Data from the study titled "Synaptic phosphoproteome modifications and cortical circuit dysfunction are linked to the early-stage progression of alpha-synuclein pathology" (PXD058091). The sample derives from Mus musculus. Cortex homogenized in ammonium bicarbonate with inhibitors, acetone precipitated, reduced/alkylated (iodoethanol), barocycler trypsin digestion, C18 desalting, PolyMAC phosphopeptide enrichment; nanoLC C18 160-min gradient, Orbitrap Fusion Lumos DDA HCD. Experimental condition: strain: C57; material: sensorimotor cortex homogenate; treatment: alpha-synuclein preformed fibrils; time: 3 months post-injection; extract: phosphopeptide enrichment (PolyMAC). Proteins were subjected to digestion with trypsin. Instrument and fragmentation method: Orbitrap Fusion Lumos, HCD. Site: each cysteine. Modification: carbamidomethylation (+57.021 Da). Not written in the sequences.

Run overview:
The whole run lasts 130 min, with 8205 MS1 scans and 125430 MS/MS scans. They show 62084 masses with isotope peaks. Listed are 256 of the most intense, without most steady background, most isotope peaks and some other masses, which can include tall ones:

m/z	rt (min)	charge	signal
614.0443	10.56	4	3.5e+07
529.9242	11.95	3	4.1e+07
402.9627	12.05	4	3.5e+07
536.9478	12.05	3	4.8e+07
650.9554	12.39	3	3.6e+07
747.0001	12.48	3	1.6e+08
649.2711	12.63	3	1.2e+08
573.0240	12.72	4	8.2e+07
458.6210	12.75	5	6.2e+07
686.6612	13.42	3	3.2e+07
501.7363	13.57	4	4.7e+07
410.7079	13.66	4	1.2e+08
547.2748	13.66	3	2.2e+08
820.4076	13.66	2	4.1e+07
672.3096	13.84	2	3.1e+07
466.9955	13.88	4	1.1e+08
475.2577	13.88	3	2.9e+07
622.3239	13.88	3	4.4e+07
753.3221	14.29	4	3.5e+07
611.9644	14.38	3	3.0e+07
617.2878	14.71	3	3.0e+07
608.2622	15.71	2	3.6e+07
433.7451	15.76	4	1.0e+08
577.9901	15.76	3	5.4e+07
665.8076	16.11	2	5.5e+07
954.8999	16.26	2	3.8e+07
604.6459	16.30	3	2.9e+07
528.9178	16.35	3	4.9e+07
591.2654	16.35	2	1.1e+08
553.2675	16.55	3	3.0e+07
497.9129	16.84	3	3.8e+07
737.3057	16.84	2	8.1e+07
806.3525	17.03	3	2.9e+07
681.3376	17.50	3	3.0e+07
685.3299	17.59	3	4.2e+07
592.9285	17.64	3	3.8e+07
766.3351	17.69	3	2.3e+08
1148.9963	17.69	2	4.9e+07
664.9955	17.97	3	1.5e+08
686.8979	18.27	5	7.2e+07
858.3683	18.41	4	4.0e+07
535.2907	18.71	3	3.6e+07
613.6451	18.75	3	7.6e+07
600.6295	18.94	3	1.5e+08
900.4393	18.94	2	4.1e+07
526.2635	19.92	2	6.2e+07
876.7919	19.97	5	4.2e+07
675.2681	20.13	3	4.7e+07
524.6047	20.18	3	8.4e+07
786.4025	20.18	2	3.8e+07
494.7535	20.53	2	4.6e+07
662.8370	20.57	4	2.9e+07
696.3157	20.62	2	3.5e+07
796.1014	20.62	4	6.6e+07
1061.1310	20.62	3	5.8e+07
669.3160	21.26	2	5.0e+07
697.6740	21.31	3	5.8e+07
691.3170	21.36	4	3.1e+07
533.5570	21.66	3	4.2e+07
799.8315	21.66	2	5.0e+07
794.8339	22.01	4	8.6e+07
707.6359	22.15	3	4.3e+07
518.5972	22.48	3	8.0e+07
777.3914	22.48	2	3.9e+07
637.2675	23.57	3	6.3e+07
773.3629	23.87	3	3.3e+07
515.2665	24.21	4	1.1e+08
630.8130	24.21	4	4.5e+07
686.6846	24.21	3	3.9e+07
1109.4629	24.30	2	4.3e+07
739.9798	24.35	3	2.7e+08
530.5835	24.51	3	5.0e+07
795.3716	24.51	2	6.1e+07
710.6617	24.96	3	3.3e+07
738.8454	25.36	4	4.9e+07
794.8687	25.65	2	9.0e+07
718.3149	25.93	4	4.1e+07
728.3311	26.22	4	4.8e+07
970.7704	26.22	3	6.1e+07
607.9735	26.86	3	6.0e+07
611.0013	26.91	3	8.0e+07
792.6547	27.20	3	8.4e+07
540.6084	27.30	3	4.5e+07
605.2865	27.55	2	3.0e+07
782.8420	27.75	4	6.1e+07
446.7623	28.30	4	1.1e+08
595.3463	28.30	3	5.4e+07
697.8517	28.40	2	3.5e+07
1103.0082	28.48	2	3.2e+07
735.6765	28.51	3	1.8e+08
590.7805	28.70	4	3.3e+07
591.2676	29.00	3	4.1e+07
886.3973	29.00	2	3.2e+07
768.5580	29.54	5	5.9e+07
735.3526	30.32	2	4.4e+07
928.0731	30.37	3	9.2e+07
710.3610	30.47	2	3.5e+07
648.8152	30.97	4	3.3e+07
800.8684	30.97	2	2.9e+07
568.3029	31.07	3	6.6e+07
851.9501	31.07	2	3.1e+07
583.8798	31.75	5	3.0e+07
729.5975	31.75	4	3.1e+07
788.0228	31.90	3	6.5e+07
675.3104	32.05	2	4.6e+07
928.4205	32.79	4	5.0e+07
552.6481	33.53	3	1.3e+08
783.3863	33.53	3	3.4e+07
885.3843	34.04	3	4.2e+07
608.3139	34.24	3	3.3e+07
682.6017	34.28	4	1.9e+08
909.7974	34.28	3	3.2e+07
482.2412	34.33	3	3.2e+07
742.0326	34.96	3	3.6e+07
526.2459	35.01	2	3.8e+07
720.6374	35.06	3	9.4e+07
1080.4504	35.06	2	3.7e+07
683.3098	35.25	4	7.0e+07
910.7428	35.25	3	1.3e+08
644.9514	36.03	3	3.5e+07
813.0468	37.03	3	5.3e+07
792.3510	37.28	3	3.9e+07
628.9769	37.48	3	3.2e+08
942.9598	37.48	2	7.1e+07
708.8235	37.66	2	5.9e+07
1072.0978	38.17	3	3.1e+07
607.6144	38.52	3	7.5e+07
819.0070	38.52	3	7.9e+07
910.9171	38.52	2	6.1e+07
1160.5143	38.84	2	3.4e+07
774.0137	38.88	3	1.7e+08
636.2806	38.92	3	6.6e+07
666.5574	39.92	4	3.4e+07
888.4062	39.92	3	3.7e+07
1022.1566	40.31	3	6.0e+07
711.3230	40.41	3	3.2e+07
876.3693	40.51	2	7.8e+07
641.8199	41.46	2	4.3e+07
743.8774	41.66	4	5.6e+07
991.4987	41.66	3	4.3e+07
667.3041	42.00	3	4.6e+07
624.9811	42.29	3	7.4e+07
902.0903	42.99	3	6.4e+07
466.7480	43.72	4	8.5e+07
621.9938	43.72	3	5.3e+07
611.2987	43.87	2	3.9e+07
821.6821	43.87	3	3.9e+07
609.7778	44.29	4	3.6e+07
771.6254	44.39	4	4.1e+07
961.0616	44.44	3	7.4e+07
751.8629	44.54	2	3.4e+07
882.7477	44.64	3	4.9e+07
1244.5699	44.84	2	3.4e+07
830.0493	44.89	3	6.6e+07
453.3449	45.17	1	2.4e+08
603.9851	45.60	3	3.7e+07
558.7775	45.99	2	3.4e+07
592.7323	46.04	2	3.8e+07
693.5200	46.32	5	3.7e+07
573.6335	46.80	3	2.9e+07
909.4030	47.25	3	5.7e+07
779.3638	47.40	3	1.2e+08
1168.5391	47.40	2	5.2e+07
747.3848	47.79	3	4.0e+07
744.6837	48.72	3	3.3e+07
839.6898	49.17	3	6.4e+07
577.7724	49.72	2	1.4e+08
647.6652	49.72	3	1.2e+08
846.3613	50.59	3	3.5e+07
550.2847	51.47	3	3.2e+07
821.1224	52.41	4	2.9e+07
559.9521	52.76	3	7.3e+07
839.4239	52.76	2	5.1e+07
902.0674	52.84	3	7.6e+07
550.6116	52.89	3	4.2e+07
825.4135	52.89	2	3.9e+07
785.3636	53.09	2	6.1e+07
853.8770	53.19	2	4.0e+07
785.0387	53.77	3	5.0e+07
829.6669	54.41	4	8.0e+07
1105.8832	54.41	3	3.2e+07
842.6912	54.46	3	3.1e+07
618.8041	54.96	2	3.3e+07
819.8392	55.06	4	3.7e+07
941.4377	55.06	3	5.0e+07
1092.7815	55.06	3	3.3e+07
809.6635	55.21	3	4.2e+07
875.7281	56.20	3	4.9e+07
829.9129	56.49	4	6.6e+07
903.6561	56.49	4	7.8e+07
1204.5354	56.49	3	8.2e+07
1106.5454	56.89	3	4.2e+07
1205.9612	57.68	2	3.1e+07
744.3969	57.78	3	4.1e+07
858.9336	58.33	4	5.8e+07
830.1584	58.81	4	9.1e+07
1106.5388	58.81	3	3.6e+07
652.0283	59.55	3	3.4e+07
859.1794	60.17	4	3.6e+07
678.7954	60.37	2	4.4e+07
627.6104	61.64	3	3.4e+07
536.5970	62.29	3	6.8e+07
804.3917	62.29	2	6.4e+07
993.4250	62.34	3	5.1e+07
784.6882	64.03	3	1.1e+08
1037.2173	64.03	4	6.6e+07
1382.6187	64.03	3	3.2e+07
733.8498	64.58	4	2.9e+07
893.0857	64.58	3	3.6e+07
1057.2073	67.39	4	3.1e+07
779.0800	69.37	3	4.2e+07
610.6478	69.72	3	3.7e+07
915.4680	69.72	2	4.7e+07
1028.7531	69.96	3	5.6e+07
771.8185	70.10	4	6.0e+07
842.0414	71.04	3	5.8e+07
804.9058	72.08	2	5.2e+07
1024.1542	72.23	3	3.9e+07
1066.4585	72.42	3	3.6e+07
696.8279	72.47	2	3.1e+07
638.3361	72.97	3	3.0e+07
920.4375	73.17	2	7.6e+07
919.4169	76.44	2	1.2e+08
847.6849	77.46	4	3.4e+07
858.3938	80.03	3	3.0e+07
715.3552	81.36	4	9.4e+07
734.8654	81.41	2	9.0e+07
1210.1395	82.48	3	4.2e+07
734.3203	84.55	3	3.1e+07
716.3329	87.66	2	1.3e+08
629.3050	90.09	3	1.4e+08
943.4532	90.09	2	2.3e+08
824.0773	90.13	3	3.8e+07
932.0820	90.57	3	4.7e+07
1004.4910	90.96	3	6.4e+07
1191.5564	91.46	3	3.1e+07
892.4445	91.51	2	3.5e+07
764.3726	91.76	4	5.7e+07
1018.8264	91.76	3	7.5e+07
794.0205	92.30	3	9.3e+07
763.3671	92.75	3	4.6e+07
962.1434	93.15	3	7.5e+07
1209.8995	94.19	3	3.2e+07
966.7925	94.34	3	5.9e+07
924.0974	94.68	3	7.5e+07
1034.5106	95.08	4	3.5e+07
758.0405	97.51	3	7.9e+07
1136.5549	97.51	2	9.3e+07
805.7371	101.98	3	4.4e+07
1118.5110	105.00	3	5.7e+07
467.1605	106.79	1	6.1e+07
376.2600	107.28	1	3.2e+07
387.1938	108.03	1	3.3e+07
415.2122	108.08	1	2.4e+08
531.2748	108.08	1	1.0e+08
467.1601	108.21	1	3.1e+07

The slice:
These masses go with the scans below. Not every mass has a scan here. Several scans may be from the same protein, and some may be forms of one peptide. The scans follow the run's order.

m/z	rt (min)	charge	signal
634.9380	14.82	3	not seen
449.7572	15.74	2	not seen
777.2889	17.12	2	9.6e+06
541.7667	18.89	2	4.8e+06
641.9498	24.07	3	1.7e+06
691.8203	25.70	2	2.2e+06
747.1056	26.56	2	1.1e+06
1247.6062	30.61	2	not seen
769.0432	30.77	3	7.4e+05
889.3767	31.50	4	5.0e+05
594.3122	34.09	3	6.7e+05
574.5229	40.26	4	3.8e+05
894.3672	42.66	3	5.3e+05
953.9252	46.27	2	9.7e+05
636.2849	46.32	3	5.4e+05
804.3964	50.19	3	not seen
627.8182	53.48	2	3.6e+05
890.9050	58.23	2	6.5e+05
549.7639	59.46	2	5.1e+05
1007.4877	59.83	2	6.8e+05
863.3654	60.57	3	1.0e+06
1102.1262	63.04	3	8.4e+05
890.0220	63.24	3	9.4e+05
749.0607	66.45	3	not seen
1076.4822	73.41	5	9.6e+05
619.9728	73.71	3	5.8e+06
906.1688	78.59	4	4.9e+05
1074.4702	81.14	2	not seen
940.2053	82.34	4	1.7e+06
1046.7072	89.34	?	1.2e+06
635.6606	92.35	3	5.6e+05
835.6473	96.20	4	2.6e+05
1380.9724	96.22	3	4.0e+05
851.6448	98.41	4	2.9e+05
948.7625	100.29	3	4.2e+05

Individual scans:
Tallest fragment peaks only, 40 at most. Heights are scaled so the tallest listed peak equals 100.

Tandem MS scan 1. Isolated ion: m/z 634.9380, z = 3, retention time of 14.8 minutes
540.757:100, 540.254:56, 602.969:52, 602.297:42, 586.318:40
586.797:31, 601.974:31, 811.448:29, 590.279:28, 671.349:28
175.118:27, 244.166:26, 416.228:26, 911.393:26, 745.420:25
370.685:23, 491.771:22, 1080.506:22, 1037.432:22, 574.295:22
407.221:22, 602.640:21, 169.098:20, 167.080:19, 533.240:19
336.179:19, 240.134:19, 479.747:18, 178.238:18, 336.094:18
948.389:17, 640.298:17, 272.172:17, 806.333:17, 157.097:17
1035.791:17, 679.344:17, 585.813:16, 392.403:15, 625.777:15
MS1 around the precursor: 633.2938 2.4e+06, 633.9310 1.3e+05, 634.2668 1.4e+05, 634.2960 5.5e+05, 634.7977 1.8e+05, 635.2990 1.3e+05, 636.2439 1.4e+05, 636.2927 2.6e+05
Best hit: SGERSGYSSPGS(+79.97)PGTPGSR
ID confidence: 75%
Runners-up: SGERSGYSS(+79.97)PGSPGTPGSR [5%]; none of these [20%]
Identified fragments (top candidate):
mz,ion
175.118,y1
336.179,y7^2
370.685,y8-98^2
416.228,y4
533.240,b11^2
574.295,y6
671.349,y7
806.333,b8-18
911.393,b9

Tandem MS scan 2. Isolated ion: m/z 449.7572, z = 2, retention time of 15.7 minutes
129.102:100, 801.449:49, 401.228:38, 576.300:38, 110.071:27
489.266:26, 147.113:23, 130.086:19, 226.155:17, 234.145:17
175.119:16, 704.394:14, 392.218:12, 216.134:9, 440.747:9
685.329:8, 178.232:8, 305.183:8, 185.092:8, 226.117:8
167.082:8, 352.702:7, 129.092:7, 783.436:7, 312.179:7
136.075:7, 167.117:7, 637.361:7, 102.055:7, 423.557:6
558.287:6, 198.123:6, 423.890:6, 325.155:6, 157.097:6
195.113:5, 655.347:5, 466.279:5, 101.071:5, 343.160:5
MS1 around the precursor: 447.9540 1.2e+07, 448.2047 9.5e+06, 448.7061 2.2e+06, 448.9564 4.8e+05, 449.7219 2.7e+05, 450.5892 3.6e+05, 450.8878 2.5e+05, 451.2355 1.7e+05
Best hit: PPKSPSASK
ID confidence: 99%
Identified fragments:
mz,ion
129.102,y1-18
130.086,y1-17
147.113,y1
157.097,int. SP-28
167.082,int. SP-18
167.117,a2
185.092,int. SP
195.113,b2
216.134,y2-18
226.155,int. PK
234.145,y2
305.183,y3
343.160,int. SPSA
352.702,y7^2
392.218,y4
401.228,y8^2
440.747,precursor-18^2
489.266,y5
558.287,y6-18
576.300,y6
704.394,y7
783.436,y8-18
801.449,y8

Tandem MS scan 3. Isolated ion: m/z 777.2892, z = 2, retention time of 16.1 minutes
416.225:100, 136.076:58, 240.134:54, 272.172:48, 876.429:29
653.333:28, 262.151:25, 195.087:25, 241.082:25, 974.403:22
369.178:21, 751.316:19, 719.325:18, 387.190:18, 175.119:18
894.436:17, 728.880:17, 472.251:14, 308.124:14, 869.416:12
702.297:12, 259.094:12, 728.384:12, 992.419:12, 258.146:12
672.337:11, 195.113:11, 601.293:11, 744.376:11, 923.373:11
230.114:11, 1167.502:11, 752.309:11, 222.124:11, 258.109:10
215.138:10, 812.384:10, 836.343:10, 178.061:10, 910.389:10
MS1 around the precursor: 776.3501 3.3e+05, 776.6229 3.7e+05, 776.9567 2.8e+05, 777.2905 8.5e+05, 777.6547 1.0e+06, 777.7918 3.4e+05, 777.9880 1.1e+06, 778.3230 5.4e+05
Best hit: SGYSS(+79.97)PGSPGT(+79.97)PGSR
ID confidence: 70%
Runners-up: SGYS(+79.97)SPGSPGT(+79.97)PGSR [20%]; none of these [10%]
Identified fragments (top candidate):
mz,ion
136.076,imm(Y)
175.119,y1
262.151,y2
308.124,b3
416.225,y4
653.333,y7-98
751.316,y7
894.436,y10-98
974.403,y10-18
992.419,y10

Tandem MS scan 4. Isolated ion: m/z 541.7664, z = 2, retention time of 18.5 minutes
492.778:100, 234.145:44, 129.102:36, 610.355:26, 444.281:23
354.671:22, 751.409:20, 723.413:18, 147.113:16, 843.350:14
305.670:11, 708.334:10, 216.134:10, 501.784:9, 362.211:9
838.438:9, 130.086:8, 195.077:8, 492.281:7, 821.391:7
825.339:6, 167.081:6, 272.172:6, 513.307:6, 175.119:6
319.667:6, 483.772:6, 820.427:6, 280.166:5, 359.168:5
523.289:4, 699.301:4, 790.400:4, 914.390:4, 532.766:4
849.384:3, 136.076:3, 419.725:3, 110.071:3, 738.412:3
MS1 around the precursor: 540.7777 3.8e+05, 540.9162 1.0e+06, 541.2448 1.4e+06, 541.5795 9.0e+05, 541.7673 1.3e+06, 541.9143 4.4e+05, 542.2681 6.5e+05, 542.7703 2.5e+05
Best hit: SRDLS(+79.97)PISK
ID confidence: 98%
Identified fragments:
mz,ion
129.102,y1-18
130.086,y1-17
147.113,y1
216.134,y2-18
234.145,y2
319.667,b6-98^2
359.168,b3
419.725,b8-98^2
444.281,y4
492.778,precursor-98^2
513.307,y5-98
751.409,b7-98
821.391,a7
838.438,b8-98
849.384,b7

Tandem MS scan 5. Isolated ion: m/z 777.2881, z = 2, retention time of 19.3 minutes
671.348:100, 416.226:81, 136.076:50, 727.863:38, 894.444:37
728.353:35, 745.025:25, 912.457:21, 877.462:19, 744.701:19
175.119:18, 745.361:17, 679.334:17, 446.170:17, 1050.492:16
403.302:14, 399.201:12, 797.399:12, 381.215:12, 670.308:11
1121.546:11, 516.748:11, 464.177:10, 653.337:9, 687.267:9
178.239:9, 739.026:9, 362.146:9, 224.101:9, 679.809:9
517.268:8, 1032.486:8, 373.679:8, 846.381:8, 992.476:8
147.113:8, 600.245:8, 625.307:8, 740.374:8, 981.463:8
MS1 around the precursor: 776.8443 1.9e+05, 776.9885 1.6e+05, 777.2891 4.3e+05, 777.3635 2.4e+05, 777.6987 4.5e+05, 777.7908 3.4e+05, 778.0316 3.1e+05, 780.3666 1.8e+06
Best hit: SGYS(+79.97)SPGS(+79.97)PGTPGSR
ID confidence: 55%
Runners-up: SGYSS(+79.97)PGS(+79.97)PGTPGSR [30%]; S(+79.97)GYSSPGS(+79.97)PGTPGSR [5%]
Identified fragments (top candidate):
mz,ion
136.076,imm(Y)
175.119,y1
399.201,y4-17
416.226,y4
464.177,b5-98
517.268,y5
653.337,y7-18
671.348,y7
740.374,y8-98
797.399,y9-98
894.444,y10-98
981.463,y11-98

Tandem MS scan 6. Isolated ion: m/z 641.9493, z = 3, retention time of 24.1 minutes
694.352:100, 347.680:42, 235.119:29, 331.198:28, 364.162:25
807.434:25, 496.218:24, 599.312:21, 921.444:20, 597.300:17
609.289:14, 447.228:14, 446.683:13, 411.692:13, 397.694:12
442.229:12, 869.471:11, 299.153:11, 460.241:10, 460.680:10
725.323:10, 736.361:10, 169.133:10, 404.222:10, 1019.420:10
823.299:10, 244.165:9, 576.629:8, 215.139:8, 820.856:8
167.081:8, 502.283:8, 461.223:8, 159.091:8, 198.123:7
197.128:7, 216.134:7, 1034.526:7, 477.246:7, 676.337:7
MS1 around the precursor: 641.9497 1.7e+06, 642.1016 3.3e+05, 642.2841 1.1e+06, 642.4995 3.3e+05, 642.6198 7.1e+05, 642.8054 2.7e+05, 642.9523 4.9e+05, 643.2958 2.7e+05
Best hit: ANS(+79.97)KSEGS(+79.97)PVLPHEPSK
ID confidence: 45%
Runners-up: ANSKS(+79.97)EGS(+79.97)PVLPHEPSK [35%]; ANS(+79.97)KS(+79.97)EGSPVLPHEPSK [10%]
Identified fragments (top candidate):
mz,ion
169.133,int. PV-28
197.128,int. PV
216.134,y2-18
235.119,int. PH
299.153,y5^2
331.198,y3
347.680,y6^2
364.162,int. PHE
404.222,y7^2
442.229,y4-18
460.241,y4
460.680,b9-98^2
477.246,int. LPHE
502.283,y9^2
597.300,y5
609.289,precursor-98^3
676.337,y6-18
694.352,y6
807.434,y7
823.299,b8-98
1019.420,b10-98

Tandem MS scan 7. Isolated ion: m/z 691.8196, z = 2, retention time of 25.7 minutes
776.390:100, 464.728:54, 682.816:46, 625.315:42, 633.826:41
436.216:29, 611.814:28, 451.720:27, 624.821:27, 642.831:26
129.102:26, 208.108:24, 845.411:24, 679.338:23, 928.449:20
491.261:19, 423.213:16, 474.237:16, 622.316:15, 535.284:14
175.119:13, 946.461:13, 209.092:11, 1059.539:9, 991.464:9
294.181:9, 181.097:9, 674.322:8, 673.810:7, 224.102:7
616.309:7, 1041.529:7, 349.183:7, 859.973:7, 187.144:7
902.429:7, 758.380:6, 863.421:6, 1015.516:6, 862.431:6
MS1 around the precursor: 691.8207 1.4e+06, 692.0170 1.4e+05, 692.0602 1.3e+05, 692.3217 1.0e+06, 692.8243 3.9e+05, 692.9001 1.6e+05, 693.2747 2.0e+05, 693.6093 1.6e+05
Best hit: QPLTS(+79.97)PGSVSSSR
ID confidence: 95%
Runners-up: QPLT(+79.97)SPGSVSSSR [5%]
Identified fragments (top candidate):
mz,ion
175.119,y1
208.108,b2-18
209.092,b2-17
349.183,y3
423.213,y9-98^2
436.216,y4
535.284,y5
622.316,y6
642.831,precursor-98^2
679.338,y7
682.816,precursor-18^2
758.380,y8-18
776.390,y8
845.411,y9-98
946.461,y10-98
1059.539,y11-98

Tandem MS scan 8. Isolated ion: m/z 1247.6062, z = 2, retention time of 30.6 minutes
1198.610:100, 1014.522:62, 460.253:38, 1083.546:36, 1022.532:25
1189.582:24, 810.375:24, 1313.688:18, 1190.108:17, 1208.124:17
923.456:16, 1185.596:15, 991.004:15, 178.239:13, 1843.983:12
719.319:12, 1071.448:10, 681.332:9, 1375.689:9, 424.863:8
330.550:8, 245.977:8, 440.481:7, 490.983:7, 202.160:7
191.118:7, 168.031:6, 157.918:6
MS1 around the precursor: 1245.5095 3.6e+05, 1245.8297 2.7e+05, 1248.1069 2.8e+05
Best hit: AKTDHGAEIVYKS(+79.97)PVVSGDTSPR
ID confidence: 98%
Identified fragments:
mz,ion
460.253,y4
681.332,b7
810.375,b8
923.456,b9
991.004,y19-98^2
1014.522,y10
1022.532,b10
1083.546,y11-98
1185.596,b11
1198.610,precursor-98^2
1313.688,b12
1843.983,y18-98

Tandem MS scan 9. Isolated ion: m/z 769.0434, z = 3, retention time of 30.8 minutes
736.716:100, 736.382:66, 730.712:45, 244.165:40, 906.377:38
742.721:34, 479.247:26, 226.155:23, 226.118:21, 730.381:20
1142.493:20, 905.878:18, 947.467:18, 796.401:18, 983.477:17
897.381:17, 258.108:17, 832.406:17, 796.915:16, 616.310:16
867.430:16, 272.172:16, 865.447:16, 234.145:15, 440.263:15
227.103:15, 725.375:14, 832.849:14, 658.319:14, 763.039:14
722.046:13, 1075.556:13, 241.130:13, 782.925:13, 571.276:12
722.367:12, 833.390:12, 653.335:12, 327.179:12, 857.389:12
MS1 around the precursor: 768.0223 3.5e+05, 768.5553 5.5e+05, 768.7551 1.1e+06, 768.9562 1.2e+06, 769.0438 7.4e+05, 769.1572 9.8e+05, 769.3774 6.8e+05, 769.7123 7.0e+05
Best hit: TRS(+79.97)LPDRTPFHTSLHSGTSK
ID confidence: 45%
Runners-up: TRSLPDRTPFHTS(+79.97)LHSGTSK [20%]; TRSLPDRTPFHT(+79.97)SLHSGTSK [10%]; T(+79.97)RSLPDRTPFHTSLHSGTSK [5%]; none of these [20%]
Identified fragments (top candidate):
mz,ion
234.145,y2
241.130,b2-17
327.179,b3-98
440.263,b4-98
479.247,y5
616.310,y6
736.382,precursor-98^3
736.716,precursor-98^3 isotope
763.039,precursor-18^3

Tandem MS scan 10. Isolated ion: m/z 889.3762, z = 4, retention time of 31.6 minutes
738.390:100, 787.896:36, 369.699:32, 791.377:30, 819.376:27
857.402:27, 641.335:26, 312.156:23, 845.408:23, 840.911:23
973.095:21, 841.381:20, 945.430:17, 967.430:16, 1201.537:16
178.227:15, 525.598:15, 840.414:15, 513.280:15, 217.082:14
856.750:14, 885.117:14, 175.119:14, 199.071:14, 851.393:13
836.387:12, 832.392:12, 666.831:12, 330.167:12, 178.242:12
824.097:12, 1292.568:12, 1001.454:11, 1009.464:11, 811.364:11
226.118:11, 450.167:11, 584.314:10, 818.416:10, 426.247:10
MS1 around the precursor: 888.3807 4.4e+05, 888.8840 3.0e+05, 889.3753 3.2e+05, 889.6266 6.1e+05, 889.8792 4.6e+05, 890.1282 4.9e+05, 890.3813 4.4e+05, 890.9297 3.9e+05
Best hit: ESLLSGEGKGS(+79.97)T(+79.97)DDEAEDSRPNSGTHPGASPGPR
ID confidence: 35%
Runners-up: ESLLS(+79.97)GEGKGS(+79.97)TDDEAEDSRPNSGTHPGASPGPR [30%]; ESLLS(+79.97)GEGKGST(+79.97)DDEAEDSRPNSGTHPGASPGPR [20%]; none of these [15%]
Identified fragments (top candidate):
mz,ion
175.119,y1
199.071,b2-18
217.082,b2
226.118,int. PGA
312.156,b3-18
330.167,b3
369.699,y8^2
426.247,y4
513.280,y5
525.598,y16^3
584.314,y6
641.335,y7
738.390,y8
787.896,y16^2
845.408,y17^2
885.117,precursor-17^4
1001.454,y20-17^2

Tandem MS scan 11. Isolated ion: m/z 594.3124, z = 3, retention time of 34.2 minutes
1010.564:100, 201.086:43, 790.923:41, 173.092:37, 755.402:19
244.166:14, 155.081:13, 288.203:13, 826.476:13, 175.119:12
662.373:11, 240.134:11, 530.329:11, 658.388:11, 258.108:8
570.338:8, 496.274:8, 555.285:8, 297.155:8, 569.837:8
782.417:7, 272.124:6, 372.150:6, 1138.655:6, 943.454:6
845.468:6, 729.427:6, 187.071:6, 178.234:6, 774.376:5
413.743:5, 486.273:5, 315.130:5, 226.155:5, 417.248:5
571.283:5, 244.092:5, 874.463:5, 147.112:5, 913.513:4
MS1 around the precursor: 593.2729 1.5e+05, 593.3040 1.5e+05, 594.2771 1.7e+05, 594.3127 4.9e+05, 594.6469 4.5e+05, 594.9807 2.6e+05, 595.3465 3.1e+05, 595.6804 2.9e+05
Best hit: AEAGEGQKPSPAQLELR
ID confidence: 99%
Identified fragments:
mz,ion
173.092,a2
175.119,y1
187.071,int. GE
201.086,b2
226.155,int. KP
244.092,int. GEG
258.108,int. EAG
272.124,b3
288.203,y2
297.155,int. PAQ
315.130,int. EGQ
372.150,int. GEGQ
413.743,y7^2
417.248,y3
530.329,y4
569.837,y10^2
570.338,y10^2 isotope
658.388,y5
662.373,y12^2
729.427,y6
755.402,y14^2
782.417,y15-17^2
790.923,y15^2
826.476,y7
913.513,y8
1010.564,y9
1138.655,y10

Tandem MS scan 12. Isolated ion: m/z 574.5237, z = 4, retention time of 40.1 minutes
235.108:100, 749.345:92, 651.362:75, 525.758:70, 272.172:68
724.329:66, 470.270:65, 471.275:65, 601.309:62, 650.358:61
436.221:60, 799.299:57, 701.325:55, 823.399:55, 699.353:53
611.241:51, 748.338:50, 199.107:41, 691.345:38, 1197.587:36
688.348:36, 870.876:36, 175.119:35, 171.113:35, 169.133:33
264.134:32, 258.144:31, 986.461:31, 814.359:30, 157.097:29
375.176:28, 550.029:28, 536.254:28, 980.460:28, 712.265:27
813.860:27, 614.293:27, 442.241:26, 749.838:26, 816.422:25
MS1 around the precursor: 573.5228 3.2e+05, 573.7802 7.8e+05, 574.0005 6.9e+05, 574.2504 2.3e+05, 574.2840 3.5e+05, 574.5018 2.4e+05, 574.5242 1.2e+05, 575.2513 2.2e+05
Against scan 8, the neutral mass is about 199.13 Da lighter. Shifted by that mass: that scan's b8 to 611.241 (b6 here), b9 to 724.329 (b7 here), b10 to 823.399 (b8 here), b11 to 986.461 (b9 here).
Best hit: TDHGAEIVYKSPVVSGDTS(+79.97)PR
ID confidence: 80%
Runners-up: TDHGAEIVYKSPVVSGDT(+79.97)SPR [15%]
Identified fragments (top candidate):
mz,ion
175.119,y1
272.172,y2
442.241,y4-98
550.029,precursor-98^4
611.241,b6
614.293,y6-98
699.353,b13^2
701.325,y7-98
712.265,y6
724.329,b7
799.299,y7
823.399,b8
986.461,b9

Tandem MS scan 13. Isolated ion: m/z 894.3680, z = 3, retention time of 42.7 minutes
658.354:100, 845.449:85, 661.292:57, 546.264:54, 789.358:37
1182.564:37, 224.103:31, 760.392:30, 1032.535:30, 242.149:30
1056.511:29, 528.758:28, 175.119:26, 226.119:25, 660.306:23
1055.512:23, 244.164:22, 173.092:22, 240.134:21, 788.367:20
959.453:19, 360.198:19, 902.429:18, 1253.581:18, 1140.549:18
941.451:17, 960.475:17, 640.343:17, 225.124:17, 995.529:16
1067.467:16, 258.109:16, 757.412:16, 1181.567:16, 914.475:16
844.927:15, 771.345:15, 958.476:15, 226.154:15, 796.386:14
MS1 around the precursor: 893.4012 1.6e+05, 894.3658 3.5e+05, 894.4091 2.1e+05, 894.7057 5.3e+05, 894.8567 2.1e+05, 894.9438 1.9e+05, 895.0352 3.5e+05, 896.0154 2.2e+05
Best hit: LQSTEFSPS(+79.97)GS(+79.97)EAGSPGLQN(+0.98)GEGQR
ID confidence: 50%
Runners-up: LQSTEFS(+79.97)PSGSEAGS(+79.97)PGLQNGEGQR selected as M+1 [20%]; LQS(+79.97)TEFSPSGSEAGS(+79.97)PGLQNGEGQR selected as M+1 [5%]; none of these [25%]
Identified fragments (top candidate):
mz,ion
175.119,y1
225.124,b2-17
242.149,b2
258.109,int. EAG
360.198,y3
528.758,y10^2
546.264,y5
661.292,y6
771.345,y7-18
789.358,y7
902.429,y8
941.451,y9-18
959.453,y9
1056.511,y10
1182.564,y12-18
1253.581,y13-18

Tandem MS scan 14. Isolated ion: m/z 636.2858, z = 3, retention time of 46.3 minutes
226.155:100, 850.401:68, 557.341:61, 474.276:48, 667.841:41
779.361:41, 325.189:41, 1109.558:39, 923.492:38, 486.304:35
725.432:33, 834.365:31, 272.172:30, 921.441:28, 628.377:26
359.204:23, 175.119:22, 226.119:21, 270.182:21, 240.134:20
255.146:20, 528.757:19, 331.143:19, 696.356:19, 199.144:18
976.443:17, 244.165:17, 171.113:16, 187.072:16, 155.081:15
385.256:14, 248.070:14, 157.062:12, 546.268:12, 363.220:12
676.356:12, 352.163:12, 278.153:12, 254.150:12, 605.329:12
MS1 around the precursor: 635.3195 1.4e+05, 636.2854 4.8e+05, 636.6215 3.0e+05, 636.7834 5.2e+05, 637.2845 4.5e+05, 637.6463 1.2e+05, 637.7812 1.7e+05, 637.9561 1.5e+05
Best hit: GLCSGPGAGEES(+79.97)PAATLPR
ID confidence: 99%
Identified fragments:
mz,ion
171.113,b2
175.119,y1
226.119,int. PGA
240.134,int. PAA
255.146,y2-17
272.172,y2
331.143,b3
363.220,y7^2
385.256,y3
486.304,y4
557.341,y5
628.377,y6
667.841,y14-98^2
696.356,y15-98^2
725.432,y7
923.492,y9-98
1109.558,y11-98

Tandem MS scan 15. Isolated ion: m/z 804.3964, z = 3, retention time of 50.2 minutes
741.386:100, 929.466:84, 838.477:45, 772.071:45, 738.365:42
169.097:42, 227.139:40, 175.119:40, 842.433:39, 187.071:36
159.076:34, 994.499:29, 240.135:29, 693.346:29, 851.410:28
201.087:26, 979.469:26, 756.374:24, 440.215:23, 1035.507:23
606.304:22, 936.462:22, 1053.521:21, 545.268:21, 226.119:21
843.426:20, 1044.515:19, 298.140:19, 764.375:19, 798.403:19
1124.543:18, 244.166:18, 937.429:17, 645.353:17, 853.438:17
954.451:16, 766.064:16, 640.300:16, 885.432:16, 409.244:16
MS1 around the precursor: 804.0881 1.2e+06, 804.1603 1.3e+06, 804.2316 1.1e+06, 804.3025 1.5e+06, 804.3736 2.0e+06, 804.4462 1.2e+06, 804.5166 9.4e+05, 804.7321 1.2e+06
Best hit: (+42.01)-ALVT(+79.97)VSRSPPASGHSTPVGPTDR
ID confidence: 60%
Runners-up: (+42.01)-ALVTVSRS(+79.97)PPASGHSTPVGPTDR [20%]; (+42.01)-ALVTVS(+79.97)RSPPASGHSTPVGPTDR [10%]
Identified fragments (top candidate):
mz,ion
159.076,int. AS
169.097,int. PA
175.119,y1
227.139,b2
409.244,b4-98
545.268,y5
738.365,y15^2
741.386,y7
838.477,b8-98
842.433,y8
851.410,y17-17^2
929.466,y9
936.462,b8
994.499,y20-98^2

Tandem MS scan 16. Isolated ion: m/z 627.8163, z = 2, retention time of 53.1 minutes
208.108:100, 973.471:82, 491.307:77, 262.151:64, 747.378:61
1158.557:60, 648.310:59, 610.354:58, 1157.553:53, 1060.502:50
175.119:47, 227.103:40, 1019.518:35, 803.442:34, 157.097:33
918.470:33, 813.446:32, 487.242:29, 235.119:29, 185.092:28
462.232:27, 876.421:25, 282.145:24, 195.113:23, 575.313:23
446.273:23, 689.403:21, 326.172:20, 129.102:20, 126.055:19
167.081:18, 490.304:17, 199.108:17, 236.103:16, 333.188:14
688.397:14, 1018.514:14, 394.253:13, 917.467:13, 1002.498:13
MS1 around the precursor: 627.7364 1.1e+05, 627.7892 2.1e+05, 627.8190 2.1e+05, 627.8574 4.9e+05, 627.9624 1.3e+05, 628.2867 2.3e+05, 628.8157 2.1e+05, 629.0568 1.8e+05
Best hit: PPSPEVWAESR
ID confidence: 90%
Identified fragments:
mz,ion
175.119,y1
195.113,b2
262.151,y2
282.145,b3
326.172,int. PEV
462.232,y4
487.242,y8^2
648.310,y5
747.378,y6
876.421,y7
973.471,y8
1060.502,y9
1157.553,y10
1158.557,y10 isotope

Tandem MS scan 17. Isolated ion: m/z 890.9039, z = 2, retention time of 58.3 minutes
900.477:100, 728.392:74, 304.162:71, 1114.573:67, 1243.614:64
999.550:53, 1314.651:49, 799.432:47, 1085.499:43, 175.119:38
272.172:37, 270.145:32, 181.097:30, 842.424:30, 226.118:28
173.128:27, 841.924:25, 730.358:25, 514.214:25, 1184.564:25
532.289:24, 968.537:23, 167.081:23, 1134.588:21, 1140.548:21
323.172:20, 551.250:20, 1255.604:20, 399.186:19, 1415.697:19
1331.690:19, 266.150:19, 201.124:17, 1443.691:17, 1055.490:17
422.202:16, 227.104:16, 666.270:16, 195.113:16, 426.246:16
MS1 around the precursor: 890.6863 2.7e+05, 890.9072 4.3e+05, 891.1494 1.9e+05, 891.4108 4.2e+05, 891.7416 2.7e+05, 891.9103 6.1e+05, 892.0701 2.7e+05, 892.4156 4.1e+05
Best hit: ST(+79.97)PTAEDVTAPLVDER
ID confidence: 60%
Runners-up: S(+79.97)TPTAEDVTAPLVDER [40%]
Identified fragments (top candidate):
mz,ion
173.128,int. VT-28
175.119,y1
201.124,int. VT
270.145,int. PTA
304.162,y2
399.186,int. PTAE
514.214,int. PTAED
728.392,y6
799.432,y7
900.477,y8
999.550,y9
1114.573,y10
1243.614,y11
1314.651,y12
1415.697,y13

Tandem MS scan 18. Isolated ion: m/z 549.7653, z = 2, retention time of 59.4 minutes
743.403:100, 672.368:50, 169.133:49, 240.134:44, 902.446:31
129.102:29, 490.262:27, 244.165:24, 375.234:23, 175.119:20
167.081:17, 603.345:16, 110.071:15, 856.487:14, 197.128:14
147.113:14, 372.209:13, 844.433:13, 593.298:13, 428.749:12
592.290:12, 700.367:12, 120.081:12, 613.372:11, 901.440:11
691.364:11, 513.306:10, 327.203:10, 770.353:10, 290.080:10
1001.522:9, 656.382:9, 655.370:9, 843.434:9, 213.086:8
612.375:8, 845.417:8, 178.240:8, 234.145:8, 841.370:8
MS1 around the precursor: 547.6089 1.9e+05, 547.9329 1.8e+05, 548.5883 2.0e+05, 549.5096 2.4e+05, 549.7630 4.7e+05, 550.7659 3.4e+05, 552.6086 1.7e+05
Best hit: GSLAS(+79.97)LDSLR
ID confidence: 99%
Identified fragments:
mz,ion
175.119,y1
240.134,b3-18
372.209,y7-98^2
375.234,y3
428.749,y8-98^2
490.262,y4
603.345,y5
672.368,y6-98
743.403,y7-98
856.487,y8-98

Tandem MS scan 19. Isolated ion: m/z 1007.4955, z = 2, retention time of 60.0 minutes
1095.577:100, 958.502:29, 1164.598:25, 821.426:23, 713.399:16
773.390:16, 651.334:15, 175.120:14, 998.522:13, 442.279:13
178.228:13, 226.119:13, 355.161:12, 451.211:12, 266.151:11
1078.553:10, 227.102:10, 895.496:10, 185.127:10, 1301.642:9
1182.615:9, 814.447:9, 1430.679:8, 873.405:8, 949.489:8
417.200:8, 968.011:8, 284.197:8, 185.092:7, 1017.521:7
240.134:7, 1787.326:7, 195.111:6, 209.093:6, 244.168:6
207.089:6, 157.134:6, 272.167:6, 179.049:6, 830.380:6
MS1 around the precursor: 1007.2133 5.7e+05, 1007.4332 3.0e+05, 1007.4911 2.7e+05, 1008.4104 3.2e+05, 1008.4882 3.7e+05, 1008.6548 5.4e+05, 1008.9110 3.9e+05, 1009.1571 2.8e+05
Best hit: AIVSPFHS(+79.97)PPSTPSSPGIR
ID confidence: 99%
Identified fragments:
mz,ion
157.134,a2
175.120,y1
185.092,int. SP
185.127,b2
284.197,b3
442.279,y4
651.334,y13-98^2
713.399,y7
773.390,y15-98^2
814.447,y8
821.426,b8-98
958.502,precursor-98^2
998.522,y10
1078.553,y11-17
1095.577,y11
1164.598,y12-98
1301.642,y13-98

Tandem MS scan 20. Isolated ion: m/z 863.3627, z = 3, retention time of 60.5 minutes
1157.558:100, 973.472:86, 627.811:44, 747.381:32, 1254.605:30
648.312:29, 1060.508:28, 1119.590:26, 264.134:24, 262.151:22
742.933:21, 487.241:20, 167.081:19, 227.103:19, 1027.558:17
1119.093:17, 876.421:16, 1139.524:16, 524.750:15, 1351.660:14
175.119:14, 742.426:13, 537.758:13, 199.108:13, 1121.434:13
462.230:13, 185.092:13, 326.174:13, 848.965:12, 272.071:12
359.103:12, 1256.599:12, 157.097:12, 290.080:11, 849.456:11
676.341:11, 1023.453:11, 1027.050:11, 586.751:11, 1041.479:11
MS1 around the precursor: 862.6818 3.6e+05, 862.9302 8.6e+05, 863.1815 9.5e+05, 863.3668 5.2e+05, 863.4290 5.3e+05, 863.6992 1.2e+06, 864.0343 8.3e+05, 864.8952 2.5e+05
Best hit: ECSLS(+79.97)PKSTS(+79.97)PPPSPEVWAESR
ID confidence: 45%
Runners-up: ECSLS(+79.97)PKS(+79.97)TSPPPSPEVWAESR [15%]; ECS(+79.97)LS(+79.97)PKSTSPPPSPEVWAESR [15%]; ECS(+79.97)LSPKSTS(+79.97)PPPSPEVWAESR [5%]; none of these [20%]
Identified fragments (top candidate):
mz,ion
157.097,int. PS-28
167.081,int. PS-18
175.119,y1
185.092,int. PS
199.108,int. PE-28
227.103,int. PE
262.151,y2
272.071,b2-18
290.080,b2
359.103,b3-18
462.230,y4
487.241,y8^2
627.811,y11^2
648.312,y5
676.341,y12^2
747.381,y6
876.421,y7
973.472,y8
1060.508,y9
1157.558,y10
1254.605,y11
1351.660,y12

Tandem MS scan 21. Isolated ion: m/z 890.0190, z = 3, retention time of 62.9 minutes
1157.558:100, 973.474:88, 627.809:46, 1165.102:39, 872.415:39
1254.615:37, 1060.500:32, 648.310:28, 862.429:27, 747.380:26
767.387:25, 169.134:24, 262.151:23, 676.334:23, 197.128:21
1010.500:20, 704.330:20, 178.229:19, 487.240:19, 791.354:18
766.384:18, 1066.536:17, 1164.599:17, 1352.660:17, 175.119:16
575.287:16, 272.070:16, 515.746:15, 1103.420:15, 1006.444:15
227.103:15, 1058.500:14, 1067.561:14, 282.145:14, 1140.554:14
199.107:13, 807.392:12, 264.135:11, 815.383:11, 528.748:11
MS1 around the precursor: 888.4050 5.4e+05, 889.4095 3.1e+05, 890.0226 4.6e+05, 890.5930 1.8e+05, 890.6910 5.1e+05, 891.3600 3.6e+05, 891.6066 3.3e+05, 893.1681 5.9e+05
Best hit: ECSLS(+79.97)PKS(+79.97)TS(+79.97)PPPSPEVWAESR
ID confidence: 25%
Runners-up: ECS(+79.97)LS(+79.97)PKSTS(+79.97)PPPSPEVWAESR [20%]; ECSLS(+79.97)PKST(+79.97)S(+79.97)PPPSPEVWAESR [10%]; ECS(+79.97)LSPKS(+79.97)TS(+79.97)PPPSPEVWAESR [10%]; none of these [35%]
Identified fragments (top candidate):
mz,ion
175.119,y1
199.107,int. PE-28
227.103,int. PE
262.151,y2
264.135,int. PPS-18
272.070,b2-18
282.145,int. PPS
487.240,y8^2
627.809,y11^2
648.310,y5
676.334,y12^2
747.380,y6
973.474,y8
1060.500,y9
1157.558,y10
1254.615,y11

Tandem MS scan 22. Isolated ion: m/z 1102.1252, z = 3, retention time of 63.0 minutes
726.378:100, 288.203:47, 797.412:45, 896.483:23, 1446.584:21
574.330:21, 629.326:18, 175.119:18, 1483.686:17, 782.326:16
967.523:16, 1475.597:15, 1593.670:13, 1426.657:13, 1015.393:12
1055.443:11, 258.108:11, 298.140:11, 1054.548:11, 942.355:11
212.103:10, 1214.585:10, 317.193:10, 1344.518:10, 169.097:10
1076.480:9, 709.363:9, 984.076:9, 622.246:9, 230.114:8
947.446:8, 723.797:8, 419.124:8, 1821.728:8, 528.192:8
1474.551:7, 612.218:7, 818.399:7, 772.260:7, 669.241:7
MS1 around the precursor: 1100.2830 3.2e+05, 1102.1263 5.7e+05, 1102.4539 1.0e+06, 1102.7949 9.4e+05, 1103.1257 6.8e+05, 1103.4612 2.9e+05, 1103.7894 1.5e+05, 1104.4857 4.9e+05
Best hit: GHCQEGLCICEEGYQGPDCSAVAPPEDLR
ID confidence: 90%
Identified fragments:
mz,ion
169.097,int. AP
175.119,y1
230.114,int. QE-28
258.108,int. QE
288.203,y2
419.124,int. CEE
612.218,b5
629.326,y5
669.241,b6
726.378,y6
782.326,b7
797.412,y7
896.483,y8
942.355,b8
967.523,y9
1054.548,y10
1055.443,b9
1214.585,y11
1344.518,b11
1426.657,y13
1483.686,y14

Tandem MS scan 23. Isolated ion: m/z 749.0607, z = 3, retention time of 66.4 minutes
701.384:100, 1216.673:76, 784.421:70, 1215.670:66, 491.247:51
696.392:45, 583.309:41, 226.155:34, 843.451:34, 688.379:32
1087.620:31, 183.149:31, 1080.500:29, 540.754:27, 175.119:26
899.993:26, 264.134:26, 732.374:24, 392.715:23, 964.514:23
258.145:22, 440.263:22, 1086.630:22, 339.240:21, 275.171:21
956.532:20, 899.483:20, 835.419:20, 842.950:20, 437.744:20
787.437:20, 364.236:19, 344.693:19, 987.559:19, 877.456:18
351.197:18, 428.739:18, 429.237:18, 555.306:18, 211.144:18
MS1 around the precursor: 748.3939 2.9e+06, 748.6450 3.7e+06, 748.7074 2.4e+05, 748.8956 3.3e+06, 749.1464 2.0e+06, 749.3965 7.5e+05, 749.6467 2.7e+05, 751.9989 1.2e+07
Best hit: no peptide assigned

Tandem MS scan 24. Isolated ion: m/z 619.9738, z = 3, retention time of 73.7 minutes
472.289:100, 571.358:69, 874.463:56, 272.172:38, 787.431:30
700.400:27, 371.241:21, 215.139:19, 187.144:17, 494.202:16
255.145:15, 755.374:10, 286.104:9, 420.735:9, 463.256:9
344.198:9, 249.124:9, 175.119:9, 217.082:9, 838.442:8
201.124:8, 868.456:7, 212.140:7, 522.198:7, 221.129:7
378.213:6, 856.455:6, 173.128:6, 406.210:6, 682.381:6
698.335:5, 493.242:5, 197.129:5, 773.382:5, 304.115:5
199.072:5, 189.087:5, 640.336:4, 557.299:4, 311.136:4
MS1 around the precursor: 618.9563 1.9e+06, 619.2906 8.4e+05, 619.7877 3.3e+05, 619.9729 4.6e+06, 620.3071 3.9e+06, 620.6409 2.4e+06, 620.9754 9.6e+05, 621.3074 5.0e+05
Best hit: ITFTPSS(+79.97)GISSEVTVPR
ID confidence: 80%
Runners-up: ITFTPS(+79.97)SGISSEVTVPR [15%]
Identified fragments (top candidate):
mz,ion
173.128,int. IS-28
175.119,y1
187.144,a2
189.087,int. SE-28
197.129,b2-18
199.072,int. SE-18
201.124,int. IS
215.139,b2
217.082,int. SE
221.129,int. TF-28
249.124,int. TF
255.145,y2-17
272.172,y2
286.104,int. SSE-18
304.115,int. SSE
344.198,b3-18
371.241,y3
463.256,b4
472.289,y4
522.198,int. PSS(+79.97)GI
557.299,y11-98^2
571.358,y5
698.335,y13^2
700.400,y6
773.382,b8-98
787.431,y7
856.455,y8-18
874.463,y8

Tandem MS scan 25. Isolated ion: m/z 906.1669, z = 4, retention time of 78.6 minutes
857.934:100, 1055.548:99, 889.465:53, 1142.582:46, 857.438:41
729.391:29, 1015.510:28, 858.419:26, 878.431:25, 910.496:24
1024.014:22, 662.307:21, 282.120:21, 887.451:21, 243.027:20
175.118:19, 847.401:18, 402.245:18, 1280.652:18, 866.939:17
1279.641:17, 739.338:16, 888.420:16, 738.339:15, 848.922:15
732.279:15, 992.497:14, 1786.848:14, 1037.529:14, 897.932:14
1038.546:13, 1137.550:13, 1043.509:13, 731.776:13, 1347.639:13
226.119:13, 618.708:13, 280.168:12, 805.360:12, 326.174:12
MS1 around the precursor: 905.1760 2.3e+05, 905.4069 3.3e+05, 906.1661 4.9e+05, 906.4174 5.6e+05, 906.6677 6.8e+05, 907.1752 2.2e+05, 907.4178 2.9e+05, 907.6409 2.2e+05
Best hit: SGHSDS(+79.97)N(+0.98)GFAGHINLPDLVQQSHSPAGTPTEGLGR
ID confidence: 75%
Runners-up: SGHSDS(+79.97)NGFAGHIN(+0.98)LPDLVQQSHSPAGTPTEGLGR [10%]
Identified fragments (top candidate):
mz,ion
175.118,y1
226.119,int. PAG
282.120,b3
326.174,int. LPD
402.245,y4
729.391,y7
731.776,b14^2
732.279,b14^2 isotope
887.451,y9
1015.510,y20-17^2
1024.014,y20^2
1037.529,y11-18
1055.548,y11
1142.582,y12
1279.641,y13
1280.652,y13 isotope

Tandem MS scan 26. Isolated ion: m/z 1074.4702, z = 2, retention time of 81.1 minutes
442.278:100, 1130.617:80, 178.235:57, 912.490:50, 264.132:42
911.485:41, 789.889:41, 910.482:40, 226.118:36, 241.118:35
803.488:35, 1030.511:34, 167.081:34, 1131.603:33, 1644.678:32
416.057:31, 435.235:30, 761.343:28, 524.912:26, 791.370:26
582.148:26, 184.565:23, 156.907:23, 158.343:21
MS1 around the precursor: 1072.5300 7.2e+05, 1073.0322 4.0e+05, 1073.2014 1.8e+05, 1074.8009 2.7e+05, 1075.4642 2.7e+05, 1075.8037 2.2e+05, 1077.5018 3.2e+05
Best hit: DSAPTT(+79.97)PTS(+79.97)PTEFLTPGLR
ID confidence: 20%
Runners-up: DSAPT(+79.97)TPTS(+79.97)PTEFLTPGLR [10%]; DS(+79.97)APTTPTS(+79.97)PTEFLTPGLR [5%]; DS(+79.97)APTT(+79.97)PTSPTEFLTPGLR [5%]; none of these [60%]
Identified fragments (top candidate):
mz,ion
442.278,y4
789.889,y14-98^2
803.488,y7
1130.617,y10

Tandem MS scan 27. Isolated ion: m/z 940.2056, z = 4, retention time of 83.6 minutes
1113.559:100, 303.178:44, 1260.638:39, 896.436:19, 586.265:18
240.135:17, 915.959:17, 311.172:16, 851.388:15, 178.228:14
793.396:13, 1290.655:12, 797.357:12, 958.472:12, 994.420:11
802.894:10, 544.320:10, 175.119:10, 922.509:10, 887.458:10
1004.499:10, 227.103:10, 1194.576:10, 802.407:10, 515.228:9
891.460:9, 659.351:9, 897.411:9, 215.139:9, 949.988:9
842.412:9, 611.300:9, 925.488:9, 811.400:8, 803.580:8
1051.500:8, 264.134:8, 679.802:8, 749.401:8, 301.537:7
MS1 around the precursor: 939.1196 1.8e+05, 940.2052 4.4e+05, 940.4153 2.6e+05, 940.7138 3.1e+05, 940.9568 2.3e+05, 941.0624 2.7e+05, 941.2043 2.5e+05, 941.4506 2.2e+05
Best hit: DRSSS(+79.97)APNVHINTIEPVNIDEKFPEVELQDQR selected as M+1
ID confidence: 35%
Runners-up: DRSS(+79.97)SAPNVHINTIEPVNIDEKFPEVELQDQR selected as M+1 [30%]; DRS(+79.97)SSAPNVHINTIEPVNIDEKFPEVELQDQR selected as M+1 [25%]
Identified fragments (top candidate):
mz,ion
175.119,y1
215.139,int. TI
227.103,int. EP
303.178,y2
311.172,int. PNV
515.228,b5-98
586.265,b6-98
659.351,y5
679.802,b12^2
797.357,b8-98
802.407,b15-98^2
851.388,b15^2
887.458,y7
896.436,b9-98
994.420,b9
1113.559,y9
1260.638,y10

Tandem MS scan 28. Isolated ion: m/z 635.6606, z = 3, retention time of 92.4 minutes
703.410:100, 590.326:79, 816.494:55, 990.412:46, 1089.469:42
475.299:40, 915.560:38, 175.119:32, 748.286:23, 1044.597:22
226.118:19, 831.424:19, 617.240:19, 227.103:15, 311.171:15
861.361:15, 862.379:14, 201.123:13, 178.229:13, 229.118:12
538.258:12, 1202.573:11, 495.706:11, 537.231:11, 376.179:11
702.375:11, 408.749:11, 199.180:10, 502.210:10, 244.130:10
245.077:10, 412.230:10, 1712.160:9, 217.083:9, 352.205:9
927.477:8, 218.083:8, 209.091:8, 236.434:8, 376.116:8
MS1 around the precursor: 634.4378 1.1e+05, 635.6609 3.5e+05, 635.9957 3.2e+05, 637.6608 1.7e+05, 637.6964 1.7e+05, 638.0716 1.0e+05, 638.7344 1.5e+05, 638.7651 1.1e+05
Best hit: DKEEDMLEVLLDATKR
ID confidence: 99%
Identified fragments:
mz,ion
175.119,y1
201.123,int. EV-28
217.083,int. ED-28
226.118,b2-18
227.103,b2-17
229.118,int. EV
244.130,b2
245.077,int. ED
352.205,y6^2
376.116,int. EDM
408.749,y7^2
475.299,y4
495.706,b8^2
502.210,b4
590.326,y5
617.240,b5
702.375,y12^2
703.410,y6
748.286,b6
816.494,y7
831.424,y14^2
861.361,b7
915.560,y8
990.412,b8
1044.597,y9
1089.469,b9
1202.573,b10

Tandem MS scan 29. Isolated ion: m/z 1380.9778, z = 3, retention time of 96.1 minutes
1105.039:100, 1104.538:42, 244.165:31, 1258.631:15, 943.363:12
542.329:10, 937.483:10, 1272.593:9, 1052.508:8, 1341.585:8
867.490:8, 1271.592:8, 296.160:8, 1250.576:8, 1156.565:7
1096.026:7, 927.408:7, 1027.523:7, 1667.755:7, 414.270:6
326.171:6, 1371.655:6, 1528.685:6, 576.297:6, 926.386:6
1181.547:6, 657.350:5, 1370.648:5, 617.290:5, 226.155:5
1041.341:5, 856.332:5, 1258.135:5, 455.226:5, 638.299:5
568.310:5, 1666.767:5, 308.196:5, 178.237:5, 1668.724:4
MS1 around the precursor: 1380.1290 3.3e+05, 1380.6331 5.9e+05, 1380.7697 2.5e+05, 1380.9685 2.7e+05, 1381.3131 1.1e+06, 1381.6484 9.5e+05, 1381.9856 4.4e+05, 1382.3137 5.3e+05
Best hit: ASNS(+79.97)LISGLSQDEEDPPLPPTPMNSLVDECPLDQGLPK
ID confidence: 40%
Runners-up: AS(+79.97)NSLISGLSQDEEDPPLPPTPMNSLVDECPLDQGLPK [20%]; ASNSLISGLS(+79.97)QDEEDPPLPPTPMNSLVDECPLDQGLPK [15%]; ASNSLIS(+79.97)GLSQDEEDPPLPPTPMNSLVDECPLDQGLPK [15%]
Identified fragments (top candidate):
mz,ion
226.155,y2-18
244.165,y2
296.160,int. PPT
308.196,int. PPL
326.171,int. PLD
414.270,y4
455.226,b5-98
542.329,y5
568.310,b6-98
638.299,int. PPTPMN
657.350,y6
867.490,y8
1027.523,y9
1096.026,y20-17^2
1104.538,y20^2
1105.039,y20^2 isotope
1156.565,y10
1258.135,y23^2
1271.592,y11
1272.593,y11 isotope
1370.648,y12
1371.655,y25-17^2
1528.685,b15-98

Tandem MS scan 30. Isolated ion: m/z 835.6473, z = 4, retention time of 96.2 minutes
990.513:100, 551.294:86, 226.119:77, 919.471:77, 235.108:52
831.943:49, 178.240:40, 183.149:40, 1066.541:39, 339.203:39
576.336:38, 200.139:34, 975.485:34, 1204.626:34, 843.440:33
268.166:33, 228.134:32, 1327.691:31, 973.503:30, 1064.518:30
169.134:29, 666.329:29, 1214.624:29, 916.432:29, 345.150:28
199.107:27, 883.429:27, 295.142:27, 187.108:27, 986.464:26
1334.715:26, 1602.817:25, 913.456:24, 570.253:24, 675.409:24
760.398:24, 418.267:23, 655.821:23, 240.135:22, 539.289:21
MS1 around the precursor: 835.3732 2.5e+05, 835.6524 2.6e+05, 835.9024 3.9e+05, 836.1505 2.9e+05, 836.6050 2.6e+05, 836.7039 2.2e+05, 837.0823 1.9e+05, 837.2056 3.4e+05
Best hit: HLSNVSSTGS(+79.97)IDM(+15.99)VDSPQLATLADEVSASLAK
ID confidence: 40%
Runners-up: HLSNVSSTGSIDM(+15.99)VDS(+79.97)PQLATLADEVSASLAK [35%]; none of these [25%]
Identified fragments (top candidate):
mz,ion
200.139,y2-18
339.203,int. PQL
418.267,y4
551.294,b5
576.336,y6
675.409,y7
883.429,b9
919.471,y9
990.513,y10

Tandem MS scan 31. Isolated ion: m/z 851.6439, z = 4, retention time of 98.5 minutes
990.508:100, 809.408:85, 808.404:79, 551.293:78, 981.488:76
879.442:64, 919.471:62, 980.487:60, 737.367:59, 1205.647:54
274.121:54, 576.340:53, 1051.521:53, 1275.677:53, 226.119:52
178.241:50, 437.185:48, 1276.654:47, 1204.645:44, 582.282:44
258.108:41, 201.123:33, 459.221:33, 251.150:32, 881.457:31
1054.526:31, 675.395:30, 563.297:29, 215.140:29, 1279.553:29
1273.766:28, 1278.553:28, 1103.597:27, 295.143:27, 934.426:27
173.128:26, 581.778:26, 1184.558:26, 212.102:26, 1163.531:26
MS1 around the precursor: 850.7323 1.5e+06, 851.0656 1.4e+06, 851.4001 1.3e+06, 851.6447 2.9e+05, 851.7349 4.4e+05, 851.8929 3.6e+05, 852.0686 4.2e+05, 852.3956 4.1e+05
Best hit: HLSNVSSTGS(+79.97)IDMVDS(+79.97)PQLATLADEVSASLAK
ID confidence: 30%
Runners-up: HLSNVSS(+79.97)TGSIDMVDS(+79.97)PQLATLADEVSASLAK [20%]; HLSNVS(+79.97)STGSIDMVDS(+79.97)PQLATLADEVSASLAK [15%]; HLSNVSST(+79.97)GSIDMVDS(+79.97)PQLATLADEVSASLAK [5%]; none of these [30%]
Identified fragments (top candidate):
mz,ion
201.123,y2-17
251.150,b2
551.293,b5
576.340,y6
675.395,y7
808.404,b8-18
919.471,y9
990.508,y10
1103.597,y11
1204.645,y12
1205.647,y12 isotope
1275.677,y13
1278.553,b12
1279.553,b12 isotope
Probably co-isolated: LCYVALDFEQEMATAASSSSLEK, charge 3, m/z 850.73; its peaks: b2 274.121, b3 437.185, y7 737.367, y9 879.442, y10 980.487, y11 1051.521

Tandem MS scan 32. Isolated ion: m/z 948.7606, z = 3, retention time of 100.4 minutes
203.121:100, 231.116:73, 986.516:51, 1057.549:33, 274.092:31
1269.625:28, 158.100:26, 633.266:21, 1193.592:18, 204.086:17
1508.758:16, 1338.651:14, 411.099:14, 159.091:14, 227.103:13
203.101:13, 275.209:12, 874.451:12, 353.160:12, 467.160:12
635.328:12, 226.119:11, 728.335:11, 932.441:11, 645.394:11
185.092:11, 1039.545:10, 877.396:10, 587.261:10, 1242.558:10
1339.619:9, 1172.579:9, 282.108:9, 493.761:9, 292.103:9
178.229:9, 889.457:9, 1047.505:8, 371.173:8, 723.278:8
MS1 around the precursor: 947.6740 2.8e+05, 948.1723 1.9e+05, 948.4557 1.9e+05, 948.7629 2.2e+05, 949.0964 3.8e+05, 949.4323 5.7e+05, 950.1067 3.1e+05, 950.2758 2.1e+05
Best hit: MVMPSWFDLMGLS(+79.97)PDAPEDEAGIKK
ID confidence: 90%
Identified fragments:
mz,ion
159.091,imm(W)
185.092,int. PS
203.121,a2
227.103,int. PE
231.116,b2
275.209,y2
353.160,int. PSW-18
371.173,int. PSW
493.761,y9^2
633.266,int. PSWFD
635.328,y12^2
645.394,y6
889.457,y8
986.516,y9
1039.545,y10-18
1057.549,y10
1172.579,y11
1269.625,y12
1338.651,y13-98
1508.758,y15-98

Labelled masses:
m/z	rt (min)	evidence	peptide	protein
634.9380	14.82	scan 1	SGERSGYSSPGS(+79.97)PGTPGSR (site uncertain)	Mapt
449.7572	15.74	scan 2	PPKSPSASK	Mapt
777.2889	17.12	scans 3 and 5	SGYSS(+79.97)PGSPGT(+79.97)PGSR (site uncertain)	Mapt
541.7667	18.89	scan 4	SRDLS(+79.97)PISK	Cacng3
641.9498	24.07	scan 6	ANS(+79.97)KSEGS(+79.97)PVLPHEPSK (site uncertain)	Tnik
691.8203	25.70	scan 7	QPLTS(+79.97)PGSVSSSR (site uncertain)	Dmtn
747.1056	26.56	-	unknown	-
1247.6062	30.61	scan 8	AKTDHGAEIVYKS(+79.97)PVVSGDTSPR	Mapt
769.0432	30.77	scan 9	TRS(+79.97)LPDRTPFHTSLHSGTSK (site uncertain)	Dmtn
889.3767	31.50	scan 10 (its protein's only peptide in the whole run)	ESLLSGEGKGS(+79.97)T(+79.97)DDEAEDSRPNSGTHPGASPGPR (site uncertain)	Cacna1h (rests on one peptide)
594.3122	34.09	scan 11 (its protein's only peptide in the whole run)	AEAGEGQKPSPAQLELR	Pdxk (rests on one peptide)
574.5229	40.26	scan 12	TDHGAEIVYKSPVVSGDTS(+79.97)PR (site uncertain)	Mapt
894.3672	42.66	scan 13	LQSTEFSPS(+79.97)GS(+79.97)EAGSPGLQN(+0.98)GEGQR (only a guess)	Dmtn, if the peptide is right
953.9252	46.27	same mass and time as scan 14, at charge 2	GLCSGPGAGEES(+79.97)PAATLPR	Pgrmc2
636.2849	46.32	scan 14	GLCSGPGAGEES(+79.97)PAATLPR	Pgrmc2
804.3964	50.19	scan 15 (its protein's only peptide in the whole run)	(+42.01)-ALVT(+79.97)VSRSPPASGHSTPVGPTDR (site uncertain)	Ssh3 (rests on one peptide)
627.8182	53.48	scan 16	PPSPEVWAESR	Dmtn
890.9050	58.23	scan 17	ST(+79.97)PTAEDVTAPLVDER (site uncertain)	Mapt
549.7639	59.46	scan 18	GSLAS(+79.97)LDSLR	Ctnnd1
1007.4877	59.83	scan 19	AIVSPFHS(+79.97)PPSTPSSPGIR	Rcsd1
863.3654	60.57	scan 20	ECSLS(+79.97)PKSTS(+79.97)PPPSPEVWAESR (only a guess)	Dmtn, if the peptide is right
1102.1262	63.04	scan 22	GHCQEGLCICEEGYQGPDCSAVAPPEDLR	Tnr
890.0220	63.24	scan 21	ECSLS(+79.97)PKS(+79.97)TS(+79.97)PPPSPEVWAESR (only a guess)	Dmtn, if the peptide is right
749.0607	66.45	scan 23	unknown	-
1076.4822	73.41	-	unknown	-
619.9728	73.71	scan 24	ITFTPSS(+79.97)GISSEVTVPR (site uncertain)	Tnr
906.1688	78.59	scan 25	SGHSDS(+79.97)N(+0.98)GFAGHINLPDLVQQSHSPAGTPTEGLGR (uncertain)	Tnik
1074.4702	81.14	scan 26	DSAPTT(+79.97)PTS(+79.97)PTEFLTPGLR (only a guess)	Sacs, if the peptide is right
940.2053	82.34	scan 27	DRSSS(+79.97)APNVHINTIEPVNIDEKFPEVELQDQR selected as M+1 (site uncertain)	a variant or close relative of Braf
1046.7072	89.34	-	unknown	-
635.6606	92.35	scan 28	DKEEDMLEVLLDATKR	Tnr
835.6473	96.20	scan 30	HLSNVSSTGS(+79.97)IDM(+15.99)VDSPQLATLADEVSASLAK (only a guess)	Mapt, if the peptide is right
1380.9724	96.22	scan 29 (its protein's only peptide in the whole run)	ASNS(+79.97)LISGLSQDEEDPPLPPTPMNSLVDECPLDQGLPK (site uncertain)	Prune1 (rests on one peptide)
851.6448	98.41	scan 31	HLSNVSSTGS(+79.97)IDMVDS(+79.97)PQLATLADEVSASLAK (only a guess)	Mapt, if the peptide is right
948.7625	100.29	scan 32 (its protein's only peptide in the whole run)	MVMPSWFDLMGLS(+79.97)PDAPEDEAGIKK	Lypla2 (rests on one peptide)

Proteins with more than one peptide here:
- Scans 1, 2, 3, 5, 8, 12 and 17: 6 peptides of Microtubule-associated protein tau (Mapt, P10637). These scans cover residues 57-72, 483-501, 524-532 and 676-698 of its 733 residues. Scans 30 and 31 may belong here too.
- Scans 6 and 25: 2 peptides of Traf2 and NCK-interacting protein kinase (Tnik, P83510). These scans cover residues 733-749 and 878-912 of its 1323 residues.
- Scans 7, 9 and 16: 3 peptides of Dematin (Dmtn, Q9WV69). These scans cover residues 7-19, 94-104 and 267-286 of its 405 residues. Scans 13, 20 and 21 may belong here too.
- Scans 22, 24 and 28: 3 peptides of Tenascin-R (Tnr, Q8BYI9). These scans cover residues 305-333, 718-734 and 812-827 of its 1358 residues.